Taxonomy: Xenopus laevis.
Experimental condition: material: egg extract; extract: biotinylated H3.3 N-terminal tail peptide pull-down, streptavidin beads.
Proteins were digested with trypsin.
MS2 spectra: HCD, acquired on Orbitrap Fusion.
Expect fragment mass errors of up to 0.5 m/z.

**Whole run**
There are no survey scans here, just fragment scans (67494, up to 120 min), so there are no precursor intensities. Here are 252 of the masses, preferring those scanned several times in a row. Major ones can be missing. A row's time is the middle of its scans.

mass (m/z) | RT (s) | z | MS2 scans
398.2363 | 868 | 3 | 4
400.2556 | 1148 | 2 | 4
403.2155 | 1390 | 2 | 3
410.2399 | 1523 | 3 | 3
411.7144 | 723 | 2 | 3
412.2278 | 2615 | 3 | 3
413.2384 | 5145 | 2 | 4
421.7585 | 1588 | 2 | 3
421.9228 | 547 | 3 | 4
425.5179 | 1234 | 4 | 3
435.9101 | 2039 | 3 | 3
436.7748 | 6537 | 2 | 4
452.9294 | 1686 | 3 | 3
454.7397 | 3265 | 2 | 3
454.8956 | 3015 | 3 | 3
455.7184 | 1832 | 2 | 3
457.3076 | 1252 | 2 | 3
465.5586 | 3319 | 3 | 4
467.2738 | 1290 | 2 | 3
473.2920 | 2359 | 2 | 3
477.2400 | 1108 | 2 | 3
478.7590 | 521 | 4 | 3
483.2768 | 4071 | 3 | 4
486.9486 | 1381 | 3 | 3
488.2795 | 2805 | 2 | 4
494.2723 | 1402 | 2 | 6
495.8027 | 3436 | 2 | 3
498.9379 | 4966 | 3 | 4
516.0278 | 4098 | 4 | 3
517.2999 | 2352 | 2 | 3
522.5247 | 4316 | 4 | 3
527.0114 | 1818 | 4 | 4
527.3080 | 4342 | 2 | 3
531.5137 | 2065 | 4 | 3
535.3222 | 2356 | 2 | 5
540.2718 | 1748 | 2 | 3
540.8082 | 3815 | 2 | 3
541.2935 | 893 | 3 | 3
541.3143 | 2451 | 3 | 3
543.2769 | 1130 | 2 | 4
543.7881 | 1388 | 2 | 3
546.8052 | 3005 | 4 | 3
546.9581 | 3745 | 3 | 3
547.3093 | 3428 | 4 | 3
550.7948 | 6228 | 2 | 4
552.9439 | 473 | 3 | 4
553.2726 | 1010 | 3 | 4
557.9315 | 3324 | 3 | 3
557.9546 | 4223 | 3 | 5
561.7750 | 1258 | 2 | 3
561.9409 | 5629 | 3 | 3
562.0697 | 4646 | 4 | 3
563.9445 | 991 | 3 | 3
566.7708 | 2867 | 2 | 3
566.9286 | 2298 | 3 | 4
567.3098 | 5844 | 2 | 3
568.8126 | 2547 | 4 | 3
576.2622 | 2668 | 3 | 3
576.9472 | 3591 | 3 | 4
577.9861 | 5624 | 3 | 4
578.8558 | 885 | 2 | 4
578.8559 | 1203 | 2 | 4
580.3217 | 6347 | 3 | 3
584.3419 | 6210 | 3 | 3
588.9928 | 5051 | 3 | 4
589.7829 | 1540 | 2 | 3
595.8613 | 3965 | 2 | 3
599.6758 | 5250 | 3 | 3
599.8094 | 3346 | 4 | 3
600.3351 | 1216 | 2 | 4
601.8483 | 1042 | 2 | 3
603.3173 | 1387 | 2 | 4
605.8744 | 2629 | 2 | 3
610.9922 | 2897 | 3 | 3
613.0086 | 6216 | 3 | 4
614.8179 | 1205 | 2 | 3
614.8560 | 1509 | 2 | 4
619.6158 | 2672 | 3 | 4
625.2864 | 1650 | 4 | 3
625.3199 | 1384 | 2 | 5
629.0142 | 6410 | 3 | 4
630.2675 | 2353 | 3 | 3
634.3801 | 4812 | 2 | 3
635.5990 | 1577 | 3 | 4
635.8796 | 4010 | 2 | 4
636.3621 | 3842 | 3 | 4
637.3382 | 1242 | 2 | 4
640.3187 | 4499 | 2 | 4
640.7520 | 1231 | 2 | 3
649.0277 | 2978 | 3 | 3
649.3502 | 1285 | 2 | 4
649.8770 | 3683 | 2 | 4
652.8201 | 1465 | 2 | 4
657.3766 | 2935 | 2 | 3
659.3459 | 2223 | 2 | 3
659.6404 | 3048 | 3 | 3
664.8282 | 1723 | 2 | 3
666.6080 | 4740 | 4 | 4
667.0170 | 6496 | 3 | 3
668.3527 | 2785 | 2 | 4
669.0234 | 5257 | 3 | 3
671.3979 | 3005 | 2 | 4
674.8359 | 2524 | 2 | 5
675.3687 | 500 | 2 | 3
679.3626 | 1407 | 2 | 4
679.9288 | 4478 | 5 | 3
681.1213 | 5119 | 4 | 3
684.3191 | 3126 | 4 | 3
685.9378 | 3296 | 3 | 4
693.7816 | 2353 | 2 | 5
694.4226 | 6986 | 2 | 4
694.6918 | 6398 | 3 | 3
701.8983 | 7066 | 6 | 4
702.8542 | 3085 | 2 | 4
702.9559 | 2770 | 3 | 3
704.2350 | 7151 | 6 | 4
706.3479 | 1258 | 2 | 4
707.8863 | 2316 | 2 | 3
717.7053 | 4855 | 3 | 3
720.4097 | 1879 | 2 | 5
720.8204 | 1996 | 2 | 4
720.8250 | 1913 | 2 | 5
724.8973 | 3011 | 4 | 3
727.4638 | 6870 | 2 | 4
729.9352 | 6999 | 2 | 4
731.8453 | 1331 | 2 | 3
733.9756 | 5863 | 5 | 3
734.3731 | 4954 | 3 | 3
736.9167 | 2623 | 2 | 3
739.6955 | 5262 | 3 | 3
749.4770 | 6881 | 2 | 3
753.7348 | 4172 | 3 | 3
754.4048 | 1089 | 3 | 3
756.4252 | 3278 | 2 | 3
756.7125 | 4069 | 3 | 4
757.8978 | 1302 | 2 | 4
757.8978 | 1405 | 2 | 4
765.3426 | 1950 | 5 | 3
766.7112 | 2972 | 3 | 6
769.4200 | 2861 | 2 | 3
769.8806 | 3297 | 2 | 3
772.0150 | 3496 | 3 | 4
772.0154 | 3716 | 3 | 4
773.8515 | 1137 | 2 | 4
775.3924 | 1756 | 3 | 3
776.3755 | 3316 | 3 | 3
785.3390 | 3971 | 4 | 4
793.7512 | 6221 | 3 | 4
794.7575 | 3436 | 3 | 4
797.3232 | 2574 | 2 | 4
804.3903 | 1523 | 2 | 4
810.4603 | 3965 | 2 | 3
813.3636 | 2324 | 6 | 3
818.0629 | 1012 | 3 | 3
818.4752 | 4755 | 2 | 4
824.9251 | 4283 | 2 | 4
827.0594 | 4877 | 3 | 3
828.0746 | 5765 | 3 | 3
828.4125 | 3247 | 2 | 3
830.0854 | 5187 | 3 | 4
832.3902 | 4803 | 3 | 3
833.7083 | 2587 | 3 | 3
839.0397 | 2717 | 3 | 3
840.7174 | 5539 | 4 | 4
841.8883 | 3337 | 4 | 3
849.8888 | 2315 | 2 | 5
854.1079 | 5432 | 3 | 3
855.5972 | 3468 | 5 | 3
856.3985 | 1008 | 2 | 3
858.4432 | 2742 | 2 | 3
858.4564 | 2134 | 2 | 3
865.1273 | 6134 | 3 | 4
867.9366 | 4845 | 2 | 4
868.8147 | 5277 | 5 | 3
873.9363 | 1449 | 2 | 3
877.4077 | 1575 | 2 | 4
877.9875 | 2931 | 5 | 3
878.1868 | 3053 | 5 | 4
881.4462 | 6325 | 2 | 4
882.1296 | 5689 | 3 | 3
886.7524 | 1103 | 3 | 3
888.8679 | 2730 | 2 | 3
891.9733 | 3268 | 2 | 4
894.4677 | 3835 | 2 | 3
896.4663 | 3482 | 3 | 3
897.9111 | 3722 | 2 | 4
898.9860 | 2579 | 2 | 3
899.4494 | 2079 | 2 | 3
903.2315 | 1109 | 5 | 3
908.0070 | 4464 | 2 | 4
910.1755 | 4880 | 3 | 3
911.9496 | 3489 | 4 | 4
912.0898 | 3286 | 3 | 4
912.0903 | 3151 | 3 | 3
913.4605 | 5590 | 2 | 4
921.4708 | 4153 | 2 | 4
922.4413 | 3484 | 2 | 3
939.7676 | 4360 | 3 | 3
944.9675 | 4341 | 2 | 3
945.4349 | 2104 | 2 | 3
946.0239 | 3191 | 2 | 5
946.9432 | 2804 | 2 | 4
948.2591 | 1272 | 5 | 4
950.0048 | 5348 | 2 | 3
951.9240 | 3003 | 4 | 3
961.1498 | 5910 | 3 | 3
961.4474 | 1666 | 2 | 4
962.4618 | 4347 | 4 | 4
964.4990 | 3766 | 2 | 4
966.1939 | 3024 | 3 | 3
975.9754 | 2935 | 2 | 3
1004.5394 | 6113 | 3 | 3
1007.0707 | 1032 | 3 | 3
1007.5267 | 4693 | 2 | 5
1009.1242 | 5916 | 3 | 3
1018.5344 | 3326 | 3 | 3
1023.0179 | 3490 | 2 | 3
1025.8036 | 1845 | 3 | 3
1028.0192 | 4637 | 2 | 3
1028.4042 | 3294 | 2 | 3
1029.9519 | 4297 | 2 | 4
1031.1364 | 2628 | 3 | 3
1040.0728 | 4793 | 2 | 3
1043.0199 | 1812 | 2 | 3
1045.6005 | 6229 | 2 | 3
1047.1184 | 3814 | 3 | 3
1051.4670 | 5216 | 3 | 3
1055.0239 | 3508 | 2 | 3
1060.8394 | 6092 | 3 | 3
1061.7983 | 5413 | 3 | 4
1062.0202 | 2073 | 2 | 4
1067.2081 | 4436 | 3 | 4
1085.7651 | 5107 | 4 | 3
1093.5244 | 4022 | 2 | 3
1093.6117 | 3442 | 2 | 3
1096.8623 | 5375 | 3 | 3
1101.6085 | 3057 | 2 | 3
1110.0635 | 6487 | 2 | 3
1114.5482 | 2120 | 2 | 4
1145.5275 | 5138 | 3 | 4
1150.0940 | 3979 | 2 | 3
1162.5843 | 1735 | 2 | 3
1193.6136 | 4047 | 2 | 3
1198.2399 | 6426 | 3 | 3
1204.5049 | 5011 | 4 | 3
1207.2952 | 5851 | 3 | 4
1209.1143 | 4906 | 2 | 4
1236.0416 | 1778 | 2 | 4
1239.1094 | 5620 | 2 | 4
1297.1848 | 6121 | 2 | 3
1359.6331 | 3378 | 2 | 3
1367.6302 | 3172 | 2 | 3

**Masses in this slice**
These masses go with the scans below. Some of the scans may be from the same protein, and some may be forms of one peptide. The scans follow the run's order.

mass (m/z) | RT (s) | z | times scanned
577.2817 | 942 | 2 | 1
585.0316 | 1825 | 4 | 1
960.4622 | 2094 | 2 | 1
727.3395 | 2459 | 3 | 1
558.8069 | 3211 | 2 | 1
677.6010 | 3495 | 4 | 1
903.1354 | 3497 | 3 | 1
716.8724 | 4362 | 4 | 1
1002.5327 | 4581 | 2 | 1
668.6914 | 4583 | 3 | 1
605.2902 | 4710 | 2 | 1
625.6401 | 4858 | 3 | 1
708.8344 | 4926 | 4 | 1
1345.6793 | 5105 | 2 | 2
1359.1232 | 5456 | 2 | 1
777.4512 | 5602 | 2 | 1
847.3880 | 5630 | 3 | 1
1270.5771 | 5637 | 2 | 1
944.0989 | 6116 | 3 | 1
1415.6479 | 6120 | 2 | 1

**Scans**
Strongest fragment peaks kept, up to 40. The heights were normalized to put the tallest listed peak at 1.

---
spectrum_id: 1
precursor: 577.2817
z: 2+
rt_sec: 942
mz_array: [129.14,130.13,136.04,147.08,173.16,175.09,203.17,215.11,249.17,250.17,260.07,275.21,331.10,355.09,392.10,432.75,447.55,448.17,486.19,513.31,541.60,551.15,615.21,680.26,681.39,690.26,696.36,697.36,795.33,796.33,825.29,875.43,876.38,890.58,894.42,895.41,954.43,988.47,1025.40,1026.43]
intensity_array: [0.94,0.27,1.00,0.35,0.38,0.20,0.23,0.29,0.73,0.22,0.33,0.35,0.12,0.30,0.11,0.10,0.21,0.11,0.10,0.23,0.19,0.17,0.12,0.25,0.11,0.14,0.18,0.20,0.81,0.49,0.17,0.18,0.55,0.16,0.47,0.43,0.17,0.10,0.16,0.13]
Putative peptide: AGMVDEFEKK [99%]
Source protein: ATP synthase subunit d, mitochondrial (atp5pd.L, Q6IRP7)
Labelled peaks: 129.14 [b2 or y1-H2O], 147.08 [y1], 260.07 [b3], 275.21 [y2], 331.10 [a4], 448.17 [y7++], 513.31 [y8++], 551.15 [y4], 680.26 [y5], 681.39 [y5 iso1], 795.33 [y6], 796.33 [y6 iso1], 894.42 [y7], 1025.40 [y8], 1026.43 [y8 iso1]

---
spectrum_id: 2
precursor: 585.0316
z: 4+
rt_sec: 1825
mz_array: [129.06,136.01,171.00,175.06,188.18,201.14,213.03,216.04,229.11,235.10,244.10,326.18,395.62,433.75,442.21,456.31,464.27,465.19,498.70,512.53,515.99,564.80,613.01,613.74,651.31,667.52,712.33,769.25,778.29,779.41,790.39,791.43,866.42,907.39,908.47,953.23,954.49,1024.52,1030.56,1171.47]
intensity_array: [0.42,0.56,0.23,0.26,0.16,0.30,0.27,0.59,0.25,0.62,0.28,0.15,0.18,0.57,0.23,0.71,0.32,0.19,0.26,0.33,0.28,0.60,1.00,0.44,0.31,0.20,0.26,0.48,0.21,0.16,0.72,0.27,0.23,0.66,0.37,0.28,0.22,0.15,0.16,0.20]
Putative peptide: RQHTQPYIFPDSPGGTSYER selected as M+1 [99%]
Source protein: NADH dehydrogenase [ubiquinone] 1 beta subcomplex subunit 9 (ndufb9.S, A0A974CKE1)
Labelled peaks: 129.06 [a1], 136.01 [immonium Y], 175.06 [y1], 326.18 [b5++], 433.75 [y8++], 456.31 [b7++], 651.31 [b5], 712.33 [y6], 769.25 [y7], 866.42 [y8], 907.39 [y16++], 953.23 [y9], 1024.52 [b8], 1171.47 [b9]

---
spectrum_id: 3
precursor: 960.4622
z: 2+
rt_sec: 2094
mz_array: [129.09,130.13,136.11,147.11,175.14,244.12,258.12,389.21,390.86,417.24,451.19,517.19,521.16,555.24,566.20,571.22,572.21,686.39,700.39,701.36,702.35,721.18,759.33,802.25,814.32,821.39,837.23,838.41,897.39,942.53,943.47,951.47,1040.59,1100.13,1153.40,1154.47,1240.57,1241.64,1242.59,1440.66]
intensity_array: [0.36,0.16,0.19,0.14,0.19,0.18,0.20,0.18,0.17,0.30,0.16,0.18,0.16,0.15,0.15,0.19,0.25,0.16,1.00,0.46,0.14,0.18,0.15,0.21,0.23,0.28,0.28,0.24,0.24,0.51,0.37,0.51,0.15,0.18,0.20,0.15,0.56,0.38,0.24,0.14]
Putative peptide: LSDYSISNTTHPADLER selected as M+1 [99%]
Source protein: Uncharacterized protein LOC108711265 isoform X1 (LOC108711265, A0A1L8GZR0)
Labelled peaks: 136.11 [immonium Y], 175.14 [y1], 417.24 [y3], 451.19 [a4], 566.20 [b5], 700.39 [y6], 701.36 [y6 iso1], 721.18 [y13++], 802.25 [y14++], 1153.40 [y10], 1154.47 [y10 iso1], 1240.57 [y11], 1241.64 [y11 iso1], 1440.66 [y13]

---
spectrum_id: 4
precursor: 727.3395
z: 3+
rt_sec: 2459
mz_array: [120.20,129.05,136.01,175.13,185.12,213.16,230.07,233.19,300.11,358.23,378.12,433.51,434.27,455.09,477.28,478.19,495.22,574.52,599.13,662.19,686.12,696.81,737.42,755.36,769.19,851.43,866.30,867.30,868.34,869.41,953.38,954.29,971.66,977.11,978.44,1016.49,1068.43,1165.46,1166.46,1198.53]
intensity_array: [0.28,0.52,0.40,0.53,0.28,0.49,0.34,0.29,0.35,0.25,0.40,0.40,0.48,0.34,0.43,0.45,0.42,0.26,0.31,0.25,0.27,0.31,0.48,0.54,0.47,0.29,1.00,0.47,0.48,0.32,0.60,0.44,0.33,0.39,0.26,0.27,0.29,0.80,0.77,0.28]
Putative peptide: QHTQPYIFPDSPGGTSYER [98%]
Source protein: NADH dehydrogenase [ubiquinone] 1 beta subcomplex subunit 9 (ndufb9.S, A0A974CKE1)
Labelled peaks: 120.20 [immonium F], 136.01 [immonium Y], 175.13 [y1], 378.12 [b6++], 477.28 [y9++], 495.22 [b4], 755.36 [b6], 769.19 [y7], 851.43 [b7-NH3], 866.30 [y8], 867.30 [y8 iso1], 868.34 [b7], 869.41 [b7 iso1], 953.38 [y9], 954.29 [y9 iso1], 1068.43 [y10], 1165.46 [y11]

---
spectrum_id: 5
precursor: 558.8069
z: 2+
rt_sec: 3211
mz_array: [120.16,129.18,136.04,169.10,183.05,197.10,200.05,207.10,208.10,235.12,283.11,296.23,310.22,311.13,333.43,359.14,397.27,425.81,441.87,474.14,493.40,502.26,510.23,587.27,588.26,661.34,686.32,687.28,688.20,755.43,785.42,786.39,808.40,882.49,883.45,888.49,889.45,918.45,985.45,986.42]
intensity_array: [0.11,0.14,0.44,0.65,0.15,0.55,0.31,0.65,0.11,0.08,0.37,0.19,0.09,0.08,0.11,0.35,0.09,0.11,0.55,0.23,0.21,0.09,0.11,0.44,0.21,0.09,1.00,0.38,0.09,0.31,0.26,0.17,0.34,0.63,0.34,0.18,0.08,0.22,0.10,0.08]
Putative peptide: SFPVVLDSPR [99%]
Source protein: protein-arginine deiminase (padi2.S, Q7ZWR3)
Labelled peaks: 120.16 [immonium F], 207.10 [a2], 235.12 [b2], 359.14 [y3], 441.87 [y8++], 474.14 [y4], 502.26 [a5], 587.27 [y5], 588.26 [y5 iso1], 686.32 [y6], 687.28 [y6 iso1], 785.42 [y7], 882.49 [y8], 883.45 [y8 iso1]

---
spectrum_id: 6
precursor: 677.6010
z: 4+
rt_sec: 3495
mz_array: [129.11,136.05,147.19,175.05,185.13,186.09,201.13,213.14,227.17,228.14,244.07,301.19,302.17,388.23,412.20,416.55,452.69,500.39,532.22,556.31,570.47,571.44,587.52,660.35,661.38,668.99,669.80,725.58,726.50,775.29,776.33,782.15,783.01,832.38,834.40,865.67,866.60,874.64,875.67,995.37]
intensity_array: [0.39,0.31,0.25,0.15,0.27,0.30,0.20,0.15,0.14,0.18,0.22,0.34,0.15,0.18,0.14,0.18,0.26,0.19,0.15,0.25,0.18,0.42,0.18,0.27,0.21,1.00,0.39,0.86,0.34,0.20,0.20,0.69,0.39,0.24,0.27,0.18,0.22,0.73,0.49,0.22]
Putative peptide: LRDFQDGQGQLIYYERPDLVGPK [99%]
Source protein: Uncharacterized protein LOC108711265 isoform X1 (LOC108711265, A0A1L8GZR0)
Labelled peaks: 129.11 [y1-H2O], 136.05 [immonium Y], 147.19 [y1], 227.17 [y2-NH3], 244.07 [y2], 301.19 [y3], 388.23 [b6++], 532.22 [b4], 587.52 [y10++], 660.35 [b5], 668.99 [y11++], 725.58 [y12++], 775.29 [b6 or y20+++], 782.15 [y13++], 832.38 [b7], 865.67 [y22+++ or y15-H2O++], 874.64 [y15++]

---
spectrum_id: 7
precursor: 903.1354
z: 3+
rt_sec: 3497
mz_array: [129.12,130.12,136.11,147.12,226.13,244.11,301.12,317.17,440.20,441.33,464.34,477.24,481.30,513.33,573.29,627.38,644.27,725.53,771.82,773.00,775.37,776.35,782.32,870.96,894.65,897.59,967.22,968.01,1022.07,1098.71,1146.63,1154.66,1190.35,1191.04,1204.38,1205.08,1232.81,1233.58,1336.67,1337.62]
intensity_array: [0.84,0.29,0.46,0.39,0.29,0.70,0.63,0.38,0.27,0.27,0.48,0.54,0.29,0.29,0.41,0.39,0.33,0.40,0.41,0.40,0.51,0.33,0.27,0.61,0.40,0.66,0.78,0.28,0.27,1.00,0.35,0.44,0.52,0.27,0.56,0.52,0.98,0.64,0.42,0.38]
The same neutral mass as scan 6, in a different charge state and at about the same time. Recurring here: scan 6's y1, y2, y3 and y13++.
Putative peptide: LRDFQDGQGQLIYYERPDLVGPK [90%]
Source protein: Uncharacterized protein LOC108711265 isoform X1 (LOC108711265, A0A1L8GZR0)
Labelled peaks: 129.12 [y1-H2O], 136.11 [immonium Y], 147.12 [y1], 226.13 [y2-H2O], 244.11 [y2], 301.12 [y3], 440.20 [y11-H2O+++], 441.33 [y8++], 513.33 [y5], 573.29 [b10++], 725.53 [y12++ or y7], 775.37 [b6], 776.35 [b6 iso1], 782.32 [y13++], 967.22 [y17++], 1154.66 [b19++], 1204.38 [b20++], 1232.81 [b21++], 1336.67 [y11], 1337.62 [y11 iso1]

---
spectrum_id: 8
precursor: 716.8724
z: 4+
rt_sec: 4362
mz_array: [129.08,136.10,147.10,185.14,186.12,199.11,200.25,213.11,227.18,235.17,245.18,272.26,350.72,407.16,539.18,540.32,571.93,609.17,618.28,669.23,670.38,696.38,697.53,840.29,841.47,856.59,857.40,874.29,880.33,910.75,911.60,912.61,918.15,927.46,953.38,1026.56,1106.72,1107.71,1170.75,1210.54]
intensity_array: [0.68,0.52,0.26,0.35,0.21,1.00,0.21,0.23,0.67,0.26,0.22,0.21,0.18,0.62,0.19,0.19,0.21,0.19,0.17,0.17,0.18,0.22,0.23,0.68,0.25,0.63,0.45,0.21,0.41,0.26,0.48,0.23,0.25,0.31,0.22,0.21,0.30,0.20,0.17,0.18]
Putative peptide: LLANLKELEEPFEKEQIGSSAMPYK [99%]
Source protein: Adenylosuccinate lyase (adsl.L, Q7ZY16)
Labelled peaks: 129.08 [y1-H2O], 136.10 [immonium Y], 147.10 [y1], 199.11 [a2], 227.18 [b2], 407.16 [y3], 539.18 [y14+++], 609.17 [y5], 696.38 [y6], 840.29 [y8], 841.47 [y8 iso1], 856.59 [y15++], 880.33 [y23+++], 918.15 [y24+++], 953.38 [y9], 1106.72 [y19++], 1170.75 [y20++], 1210.54 [y11]

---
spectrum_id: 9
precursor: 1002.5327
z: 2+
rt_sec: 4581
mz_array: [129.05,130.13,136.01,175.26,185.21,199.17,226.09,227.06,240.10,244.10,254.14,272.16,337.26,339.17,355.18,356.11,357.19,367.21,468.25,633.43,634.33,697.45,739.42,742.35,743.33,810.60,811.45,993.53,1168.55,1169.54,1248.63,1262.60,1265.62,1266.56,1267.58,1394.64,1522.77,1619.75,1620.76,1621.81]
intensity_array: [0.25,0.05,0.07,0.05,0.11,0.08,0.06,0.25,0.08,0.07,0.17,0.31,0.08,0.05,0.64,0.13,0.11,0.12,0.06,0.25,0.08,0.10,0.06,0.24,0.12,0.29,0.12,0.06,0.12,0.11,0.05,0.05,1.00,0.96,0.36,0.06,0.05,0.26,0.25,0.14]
Putative peptide: LASLPEKPPTIDWAFYR [99%]
Source protein: ATP synthase subunit d, mitochondrial (atp5pd.L, Q6IRP7)
Labelled peaks: 136.01 [immonium Y], 175.26 [y1], 185.21 [b2], 244.10 [a3], 254.14 [b3-H2O], 272.16 [b3], 367.21 [b4-H2O], 468.25 [y3-NH3], 633.43 [y10++], 697.45 [y11++], 739.42 [b7], 742.35 [y5], 743.33 [y5 iso1], 810.60 [y13++], 993.53 [prec-H2O++], 1168.55 [y9], 1248.63 [y10-NH3], 1262.60 [b12], 1265.62 [y10], 1266.56 [y10 iso1], 1522.77 [y12], 1619.75 [y13], 1620.76 [y13 iso1]

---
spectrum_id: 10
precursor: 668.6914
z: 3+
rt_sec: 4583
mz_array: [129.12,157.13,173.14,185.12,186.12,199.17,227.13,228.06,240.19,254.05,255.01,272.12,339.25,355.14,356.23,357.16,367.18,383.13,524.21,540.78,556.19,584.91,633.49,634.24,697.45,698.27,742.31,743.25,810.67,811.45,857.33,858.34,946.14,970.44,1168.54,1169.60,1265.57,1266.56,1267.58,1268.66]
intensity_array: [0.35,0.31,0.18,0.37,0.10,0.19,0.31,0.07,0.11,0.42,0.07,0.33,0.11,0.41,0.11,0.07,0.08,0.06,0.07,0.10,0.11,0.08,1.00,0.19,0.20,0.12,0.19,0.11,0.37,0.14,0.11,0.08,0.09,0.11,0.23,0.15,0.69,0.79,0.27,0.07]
The same neutral mass as scan 9, at another charge and at about the same time. Recurring here: scan 9's b2, b3, y5, y9, y10, y10++, y11++ and y13++.
Putative peptide: LASLPEKPPTIDWAFYR [99%]
Source protein: ATP synthase subunit d, mitochondrial (atp5pd.L, Q6IRP7)
Labelled peaks: 157.13 [a2], 185.12 [b2], 254.05 [b3-H2O], 272.12 [b3], 367.18 [b4-H2O], 540.78 [y13+++], 556.19 [y4], 584.91 [y9++], 633.49 [y10++], 697.45 [y11++], 742.31 [y5], 743.25 [y5 iso1], 810.67 [y13++], 857.33 [y6], 946.14 [y16++], 970.44 [y7], 1168.54 [y9], 1169.60 [y9 iso1], 1265.57 [y10]

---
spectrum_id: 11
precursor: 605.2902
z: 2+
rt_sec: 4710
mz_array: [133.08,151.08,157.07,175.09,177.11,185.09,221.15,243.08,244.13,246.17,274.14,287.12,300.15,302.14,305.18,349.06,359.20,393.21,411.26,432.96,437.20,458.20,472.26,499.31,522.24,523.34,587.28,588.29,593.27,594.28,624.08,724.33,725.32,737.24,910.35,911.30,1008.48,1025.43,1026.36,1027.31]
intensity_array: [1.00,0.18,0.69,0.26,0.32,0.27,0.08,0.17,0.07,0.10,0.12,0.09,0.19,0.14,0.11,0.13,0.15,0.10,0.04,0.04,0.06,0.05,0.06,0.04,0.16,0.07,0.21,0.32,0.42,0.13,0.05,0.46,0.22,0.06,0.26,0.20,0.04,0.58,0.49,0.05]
Putative peptide: AIDWMAFAER [99%]
Source protein: ATP synthase subunit d, mitochondrial (atp5pd.L, Q6IRP7)
Labelled peaks: 157.07 [a2], 175.09 [y1], 185.09 [b2], 287.12 [y2-NH3], 300.15 [b3], 458.20 [a4], 522.24 [y4], 523.34 [y4 iso1], 593.27 [y5], 594.28 [y5 iso1], 724.33 [y6], 725.32 [y6 iso1], 910.35 [y7], 1008.48 [y8-NH3], 1025.43 [y8]

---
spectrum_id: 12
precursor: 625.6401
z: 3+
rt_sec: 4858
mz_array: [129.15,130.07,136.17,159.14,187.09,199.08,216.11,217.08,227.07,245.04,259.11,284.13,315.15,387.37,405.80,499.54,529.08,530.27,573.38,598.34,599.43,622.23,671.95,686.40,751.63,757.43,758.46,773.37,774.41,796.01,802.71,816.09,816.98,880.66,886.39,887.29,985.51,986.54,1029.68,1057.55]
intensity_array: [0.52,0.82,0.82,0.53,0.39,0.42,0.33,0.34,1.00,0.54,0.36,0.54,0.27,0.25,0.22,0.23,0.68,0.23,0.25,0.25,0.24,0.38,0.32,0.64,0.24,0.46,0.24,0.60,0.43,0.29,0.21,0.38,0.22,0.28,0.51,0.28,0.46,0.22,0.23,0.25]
Putative peptide: RKPFPFPWWQMEEP [90%]
Source protein: protein-arginine deiminase (padi2.S, Q7ZWR3)
Labelled peaks: 129.15 [a1], 159.14 [immonium W], 245.04 [y2], 387.37 [b6++], 529.08 [b8++ or b4], 598.34 [a5], 622.23 [b9++], 751.63 [b11++], 773.37 [b6], 816.09 [b12++], 880.66 [b13++]

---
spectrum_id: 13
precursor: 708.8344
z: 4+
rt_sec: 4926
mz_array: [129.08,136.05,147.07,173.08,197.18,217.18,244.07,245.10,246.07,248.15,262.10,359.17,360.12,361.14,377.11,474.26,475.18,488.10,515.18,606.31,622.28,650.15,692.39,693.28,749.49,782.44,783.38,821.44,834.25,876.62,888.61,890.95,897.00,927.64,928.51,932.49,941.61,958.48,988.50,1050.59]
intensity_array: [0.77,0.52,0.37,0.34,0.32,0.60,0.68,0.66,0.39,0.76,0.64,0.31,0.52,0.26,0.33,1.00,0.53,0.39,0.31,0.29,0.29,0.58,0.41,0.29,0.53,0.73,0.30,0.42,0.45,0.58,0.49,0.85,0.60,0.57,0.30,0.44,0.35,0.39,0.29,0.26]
Putative peptide: YKNMIPFDQMTFEDLHEAFPETK selected as M+1 [90%]
Source protein: ATP synthase subunit d, mitochondrial (atp5pd.L, Q6IRP7)
Labelled peaks: 129.08 [y1-H2O], 136.05 [immonium Y], 147.07 [y1], 248.15 [y2], 377.11 [y3], 474.26 [y4], 622.28 [a5], 692.39 [y6], 782.44 [y13++], 821.44 [y7], 958.48 [y8]

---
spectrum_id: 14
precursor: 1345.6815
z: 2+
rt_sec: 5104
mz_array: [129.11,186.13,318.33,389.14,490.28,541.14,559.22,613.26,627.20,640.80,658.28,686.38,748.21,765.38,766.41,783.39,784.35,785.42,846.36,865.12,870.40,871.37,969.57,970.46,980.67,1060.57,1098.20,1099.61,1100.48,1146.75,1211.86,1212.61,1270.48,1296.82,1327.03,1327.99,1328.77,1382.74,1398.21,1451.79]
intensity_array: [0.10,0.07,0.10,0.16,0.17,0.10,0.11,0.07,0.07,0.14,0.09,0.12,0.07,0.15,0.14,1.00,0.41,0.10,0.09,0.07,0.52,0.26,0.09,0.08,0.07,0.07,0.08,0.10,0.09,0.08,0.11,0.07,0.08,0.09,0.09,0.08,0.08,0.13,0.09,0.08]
Putative peptide: LAASSEVTSLDSFGNLEVSPPVTANGK [99%]
Source protein: protein-arginine deiminase (padi2.S, Q7ZWR3)
Labelled peaks: 129.11 [y1-H2O], 186.13 [y2-H2O], 318.33 [y3], 389.14 [y4], 490.28 [y5], 541.14 [b6-H2O], 559.22 [b6], 658.28 [b7], 686.38 [y7], 765.38 [y8-H2O or y15++], 783.39 [y8], 784.35 [y8 iso1], 846.36 [b9], 870.40 [y9], 871.37 [y9 iso1], 969.57 [y10], 1382.74 [y14], 1451.79 [a15]

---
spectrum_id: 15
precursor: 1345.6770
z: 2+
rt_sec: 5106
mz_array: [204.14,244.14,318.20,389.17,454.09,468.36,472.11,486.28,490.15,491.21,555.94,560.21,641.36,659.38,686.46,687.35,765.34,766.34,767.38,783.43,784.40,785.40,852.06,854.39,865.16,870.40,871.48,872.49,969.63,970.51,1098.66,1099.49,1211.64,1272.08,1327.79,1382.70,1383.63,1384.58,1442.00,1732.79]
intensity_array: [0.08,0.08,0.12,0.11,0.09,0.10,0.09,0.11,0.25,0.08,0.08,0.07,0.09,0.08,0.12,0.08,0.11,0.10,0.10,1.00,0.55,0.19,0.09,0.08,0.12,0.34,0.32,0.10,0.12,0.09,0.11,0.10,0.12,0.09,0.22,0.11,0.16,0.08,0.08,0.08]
Same precursor as scan 14 and at about the same time. The peaks in common include that scan's y3, y4, y5, y7, y8, y9, y10 and y14.
Putative peptide: LAASSEVTSLDSFGNLEVSPPVTANGK [90%]
Source protein: protein-arginine deiminase (padi2.S, Q7ZWR3)
Labelled peaks: 204.14 [y2], 318.20 [y3], 389.17 [y4], 490.15 [y5], 491.21 [y5 iso1], 686.46 [y7], 765.34 [y15++ or y8-H2O], 783.43 [y8], 784.40 [y8 iso1], 870.40 [y9], 969.63 [y10], 970.51 [y10 iso1], 1098.66 [y11], 1211.64 [y12], 1382.70 [y14]

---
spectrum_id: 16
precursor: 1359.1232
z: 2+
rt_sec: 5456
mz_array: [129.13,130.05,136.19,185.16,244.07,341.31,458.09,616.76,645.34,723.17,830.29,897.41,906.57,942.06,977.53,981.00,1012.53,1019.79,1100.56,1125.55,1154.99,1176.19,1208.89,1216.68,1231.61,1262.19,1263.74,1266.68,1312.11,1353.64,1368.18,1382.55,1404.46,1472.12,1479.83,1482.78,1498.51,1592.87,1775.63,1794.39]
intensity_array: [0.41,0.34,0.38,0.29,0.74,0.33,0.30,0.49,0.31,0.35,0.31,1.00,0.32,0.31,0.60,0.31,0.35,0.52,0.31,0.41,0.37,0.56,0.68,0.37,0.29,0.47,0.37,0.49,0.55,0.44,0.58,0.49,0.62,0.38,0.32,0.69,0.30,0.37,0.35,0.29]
Putative peptide: SVDGGDNIMMSKEDLLDMSPMYLR [90%]
Source protein: protein-arginine deiminase (padi2.S, Q7ZWR3)
Labelled peaks: 136.19 [immonium Y], 645.34 [b7], 897.41 [y7], 1012.53 [y8], 1125.55 [y9], 1208.89 [y21++], 1353.64 [y11], 1482.78 [y12], 1592.87 [b15]

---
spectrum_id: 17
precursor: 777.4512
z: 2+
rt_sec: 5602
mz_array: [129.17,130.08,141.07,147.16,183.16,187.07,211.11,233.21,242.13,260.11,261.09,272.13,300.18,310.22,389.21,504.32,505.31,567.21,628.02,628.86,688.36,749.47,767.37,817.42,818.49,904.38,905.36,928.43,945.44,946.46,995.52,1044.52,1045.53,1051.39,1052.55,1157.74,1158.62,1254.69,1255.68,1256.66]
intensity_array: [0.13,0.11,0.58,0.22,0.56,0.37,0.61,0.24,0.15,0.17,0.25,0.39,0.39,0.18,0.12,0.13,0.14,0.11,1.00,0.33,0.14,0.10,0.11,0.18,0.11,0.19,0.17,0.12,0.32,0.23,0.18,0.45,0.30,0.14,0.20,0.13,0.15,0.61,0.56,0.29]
Putative peptide: LWPLVQESLVEIK [99%]
Source protein: protein-arginine deiminase (padi2.S, Q7ZWR3)
Labelled peaks: 147.16 [y1], 242.13 [y2-H2O], 260.11 [y2], 272.13 [a2], 300.18 [b2], 389.21 [y3], 628.02 [y11++], 688.36 [y6], 817.42 [y7], 818.49 [y7 iso1], 928.43 [y8-NH3], 945.44 [y8], 946.46 [y8 iso1], 1044.52 [y9], 1045.53 [y9 iso1], 1157.74 [y10], 1254.69 [y11], 1255.68 [y11 iso1]

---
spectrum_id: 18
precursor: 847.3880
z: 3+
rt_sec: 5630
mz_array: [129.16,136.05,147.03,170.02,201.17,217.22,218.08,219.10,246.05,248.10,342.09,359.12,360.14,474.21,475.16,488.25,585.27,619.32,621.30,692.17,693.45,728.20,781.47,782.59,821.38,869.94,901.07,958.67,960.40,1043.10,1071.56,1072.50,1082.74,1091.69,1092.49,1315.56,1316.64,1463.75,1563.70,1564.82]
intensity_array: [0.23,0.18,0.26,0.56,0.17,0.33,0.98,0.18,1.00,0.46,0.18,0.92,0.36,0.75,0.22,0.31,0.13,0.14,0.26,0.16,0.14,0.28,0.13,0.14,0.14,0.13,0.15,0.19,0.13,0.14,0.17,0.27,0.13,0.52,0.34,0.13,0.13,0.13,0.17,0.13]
Putative peptide: NMIPFDQMTFEDLHEAFPETK [99%]
Source protein: ATP synthase subunit d, mitochondrial (atp5pd.L, Q6IRP7)
Labelled peaks: 129.16 [y1-H2O], 147.03 [y1], 218.08 [a2], 246.05 [b2], 248.10 [y2], 342.09 [b3-NH3], 359.12 [b3], 474.21 [y4], 475.16 [y4 iso1], 488.25 [y12+++], 621.30 [y5], 728.20 [y18+++], 782.59 [y13++], 821.38 [y7], 960.40 [b16++ or b8-NH3], 1043.10 [y17++], 1071.56 [y9], 1082.74 [b18++ or y18-H2O++], 1091.69 [y18++], 1315.56 [y11], 1563.70 [y13], 1564.82 [y13 iso1]

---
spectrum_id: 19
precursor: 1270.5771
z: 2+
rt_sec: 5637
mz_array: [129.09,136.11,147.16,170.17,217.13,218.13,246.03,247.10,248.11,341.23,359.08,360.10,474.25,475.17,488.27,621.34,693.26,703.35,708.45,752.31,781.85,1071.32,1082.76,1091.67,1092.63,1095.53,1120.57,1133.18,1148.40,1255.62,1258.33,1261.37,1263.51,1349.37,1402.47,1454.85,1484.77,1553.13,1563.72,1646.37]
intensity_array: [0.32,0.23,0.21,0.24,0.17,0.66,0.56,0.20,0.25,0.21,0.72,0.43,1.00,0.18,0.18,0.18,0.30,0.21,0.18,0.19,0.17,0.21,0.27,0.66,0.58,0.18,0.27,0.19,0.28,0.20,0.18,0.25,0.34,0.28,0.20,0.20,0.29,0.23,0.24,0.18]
The same neutral mass as scan 18, in a different charge state and at about the same time. Shared peaks include that scan's b3, y1, y2, y4, y5, y9, y13 and y18++.
Putative peptide: NMIPFDQMTFEDLHEAFPETK [90%]
Source protein: ATP synthase subunit d, mitochondrial (atp5pd.L, Q6IRP7)
Labelled peaks: 129.09 [y1-H2O], 147.16 [y1], 218.13 [a2], 246.03 [b2], 248.11 [y2], 341.23 [b3-H2O], 359.08 [b3], 474.25 [y4], 475.17 [y4 iso1], 621.34 [y5], 1071.32 [y9], 1091.67 [y18++], 1261.37 [prec-H2O++], 1563.72 [y13]

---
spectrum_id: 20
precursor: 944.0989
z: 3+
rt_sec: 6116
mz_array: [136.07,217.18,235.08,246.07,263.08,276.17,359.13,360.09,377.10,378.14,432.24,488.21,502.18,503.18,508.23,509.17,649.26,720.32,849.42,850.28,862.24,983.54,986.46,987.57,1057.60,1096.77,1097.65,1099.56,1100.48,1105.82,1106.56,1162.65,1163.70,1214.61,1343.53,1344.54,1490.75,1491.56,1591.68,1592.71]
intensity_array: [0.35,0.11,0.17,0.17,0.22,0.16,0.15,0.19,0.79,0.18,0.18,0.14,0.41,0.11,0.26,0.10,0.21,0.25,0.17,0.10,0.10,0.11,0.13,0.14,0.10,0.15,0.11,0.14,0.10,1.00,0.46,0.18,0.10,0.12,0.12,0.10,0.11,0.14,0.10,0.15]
Putative peptide: YVNMIPFDQMTFEDLHEAFPETR [99%]
Source protein: a variant or close relative of ATP synthase subunit d, mitochondrial (atp5pd.L, Q6IRP7)
Labelled peaks: 136.07 [immonium Y], 235.08 [a2], 263.08 [b2], 276.17 [y2], 359.13 [b3-H2O], 360.09 [b3-NH3], 377.10 [b3], 378.14 [b3 iso1], 502.18 [y4], 503.18 [y4 iso1], 508.23 [b4], 509.17 [b4 iso1], 649.26 [y5], 720.32 [y6], 849.42 [y7], 850.28 [y7 iso1], 862.24 [y14++], 983.54 [y16++], 986.46 [y8], 1099.56 [y9], 1100.48 [y9 iso1], 1105.82 [y18++], 1214.61 [y10], 1343.53 [y11], 1344.54 [y11 iso1], 1490.75 [y12], 1591.68 [y13]

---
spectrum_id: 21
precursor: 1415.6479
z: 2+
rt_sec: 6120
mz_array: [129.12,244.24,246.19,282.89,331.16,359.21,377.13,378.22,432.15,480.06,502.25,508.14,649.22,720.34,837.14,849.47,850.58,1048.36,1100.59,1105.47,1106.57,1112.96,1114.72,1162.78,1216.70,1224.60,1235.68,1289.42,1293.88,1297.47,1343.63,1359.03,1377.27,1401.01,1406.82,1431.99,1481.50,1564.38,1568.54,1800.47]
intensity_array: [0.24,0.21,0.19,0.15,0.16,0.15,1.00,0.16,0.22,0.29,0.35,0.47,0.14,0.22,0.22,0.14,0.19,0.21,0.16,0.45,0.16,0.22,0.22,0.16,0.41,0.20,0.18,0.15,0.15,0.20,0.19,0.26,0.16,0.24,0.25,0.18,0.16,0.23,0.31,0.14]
The same neutral mass as scan 20, at another charge and at about the same time. The peaks in common include that scan's b3, b4, y4, y5, y6, y7, y11 and y18++.
Putative peptide: YVNMIPFDQMTFEDLHEAFPETR [90%]
Source protein: a variant or close relative of ATP synthase subunit d, mitochondrial (atp5pd.L, Q6IRP7)
Labelled peaks: 359.21 [b3-H2O], 377.13 [b3], 378.22 [b3 iso1], 502.25 [y4], 508.14 [b4], 649.22 [y5], 720.34 [y6], 849.47 [y7], 1105.47 [y18++], 1343.63 [y11], 1406.82 [prec-H2O++]

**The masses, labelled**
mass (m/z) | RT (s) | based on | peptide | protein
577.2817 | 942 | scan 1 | AGMVDEFEKK | atp5pd.L
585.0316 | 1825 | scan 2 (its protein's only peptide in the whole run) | RQHTQPYIFPDSPGGTSYER selected as M+1 | ndufb9.S (rests on one peptide)
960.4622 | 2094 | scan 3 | LSDYSISNTTHPADLER selected as M+1 | Uncharacterized protein LOC108711265 isoform X1 (A0A1L8GZR0)
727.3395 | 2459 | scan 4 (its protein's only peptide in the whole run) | QHTQPYIFPDSPGGTSYER | ndufb9.S (rests on one peptide)
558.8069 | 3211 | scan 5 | SFPVVLDSPR | padi2.S
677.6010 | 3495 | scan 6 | LRDFQDGQGQLIYYERPDLVGPK | Uncharacterized protein LOC108711265 isoform X1 (A0A1L8GZR0)
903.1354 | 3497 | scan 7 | LRDFQDGQGQLIYYERPDLVGPK | Uncharacterized protein LOC108711265 isoform X1 (A0A1L8GZR0)
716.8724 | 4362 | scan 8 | LLANLKELEEPFEKEQIGSSAMPYK | adsl.L
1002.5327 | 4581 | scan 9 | LASLPEKPPTIDWAFYR | atp5pd.L
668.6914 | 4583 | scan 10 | LASLPEKPPTIDWAFYR | atp5pd.L
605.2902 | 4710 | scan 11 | AIDWMAFAER | atp5pd.L
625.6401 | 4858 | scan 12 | RKPFPFPWWQMEEP | padi2.S
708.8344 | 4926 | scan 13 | YKNMIPFDQMTFEDLHEAFPETK selected as M+1 | atp5pd.L
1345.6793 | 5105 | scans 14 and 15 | LAASSEVTSLDSFGNLEVSPPVTANGK | padi2.S
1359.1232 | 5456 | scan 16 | SVDGGDNIMMSKEDLLDMSPMYLR | padi2.S
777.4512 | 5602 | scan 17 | LWPLVQESLVEIK | padi2.S
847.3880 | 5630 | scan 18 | NMIPFDQMTFEDLHEAFPETK | atp5pd.L
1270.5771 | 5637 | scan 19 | NMIPFDQMTFEDLHEAFPETK | atp5pd.L
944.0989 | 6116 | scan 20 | YVNMIPFDQMTFEDLHEAFPETR | a variant or close relative of atp5pd.L
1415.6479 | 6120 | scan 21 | YVNMIPFDQMTFEDLHEAFPETR | a variant or close relative of atp5pd.L

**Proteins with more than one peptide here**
- Scans 1, 9, 10, 11, 13, 18, 19, 20 and 21: 6 peptides of ATP synthase subunit d, mitochondrial (atp5pd.L, Q6IRP7) or of its close relatives.
- Scans 2 and 4: 2 peptides of NADH dehydrogenase [ubiquinone] 1 beta subcomplex subunit 9 (ndufb9.S, A0A974CKE1). These scans cover residues 92-111 of its 197 residues.
- Scans 3, 6 and 7: 2 peptides of Uncharacterized protein LOC108711265 isoform X1 (LOC108711265, A0A1L8GZR0). These scans cover residues 48-87 of its 174 residues.
- Scans 5, 12, 14, 15, 16 and 17: 5 peptides of protein-arginine deiminase (padi2.S, Q7ZWR3). These scans cover residues 70-82, 166-189, 361-370, 393-419 and 647-660 of its 660 residues.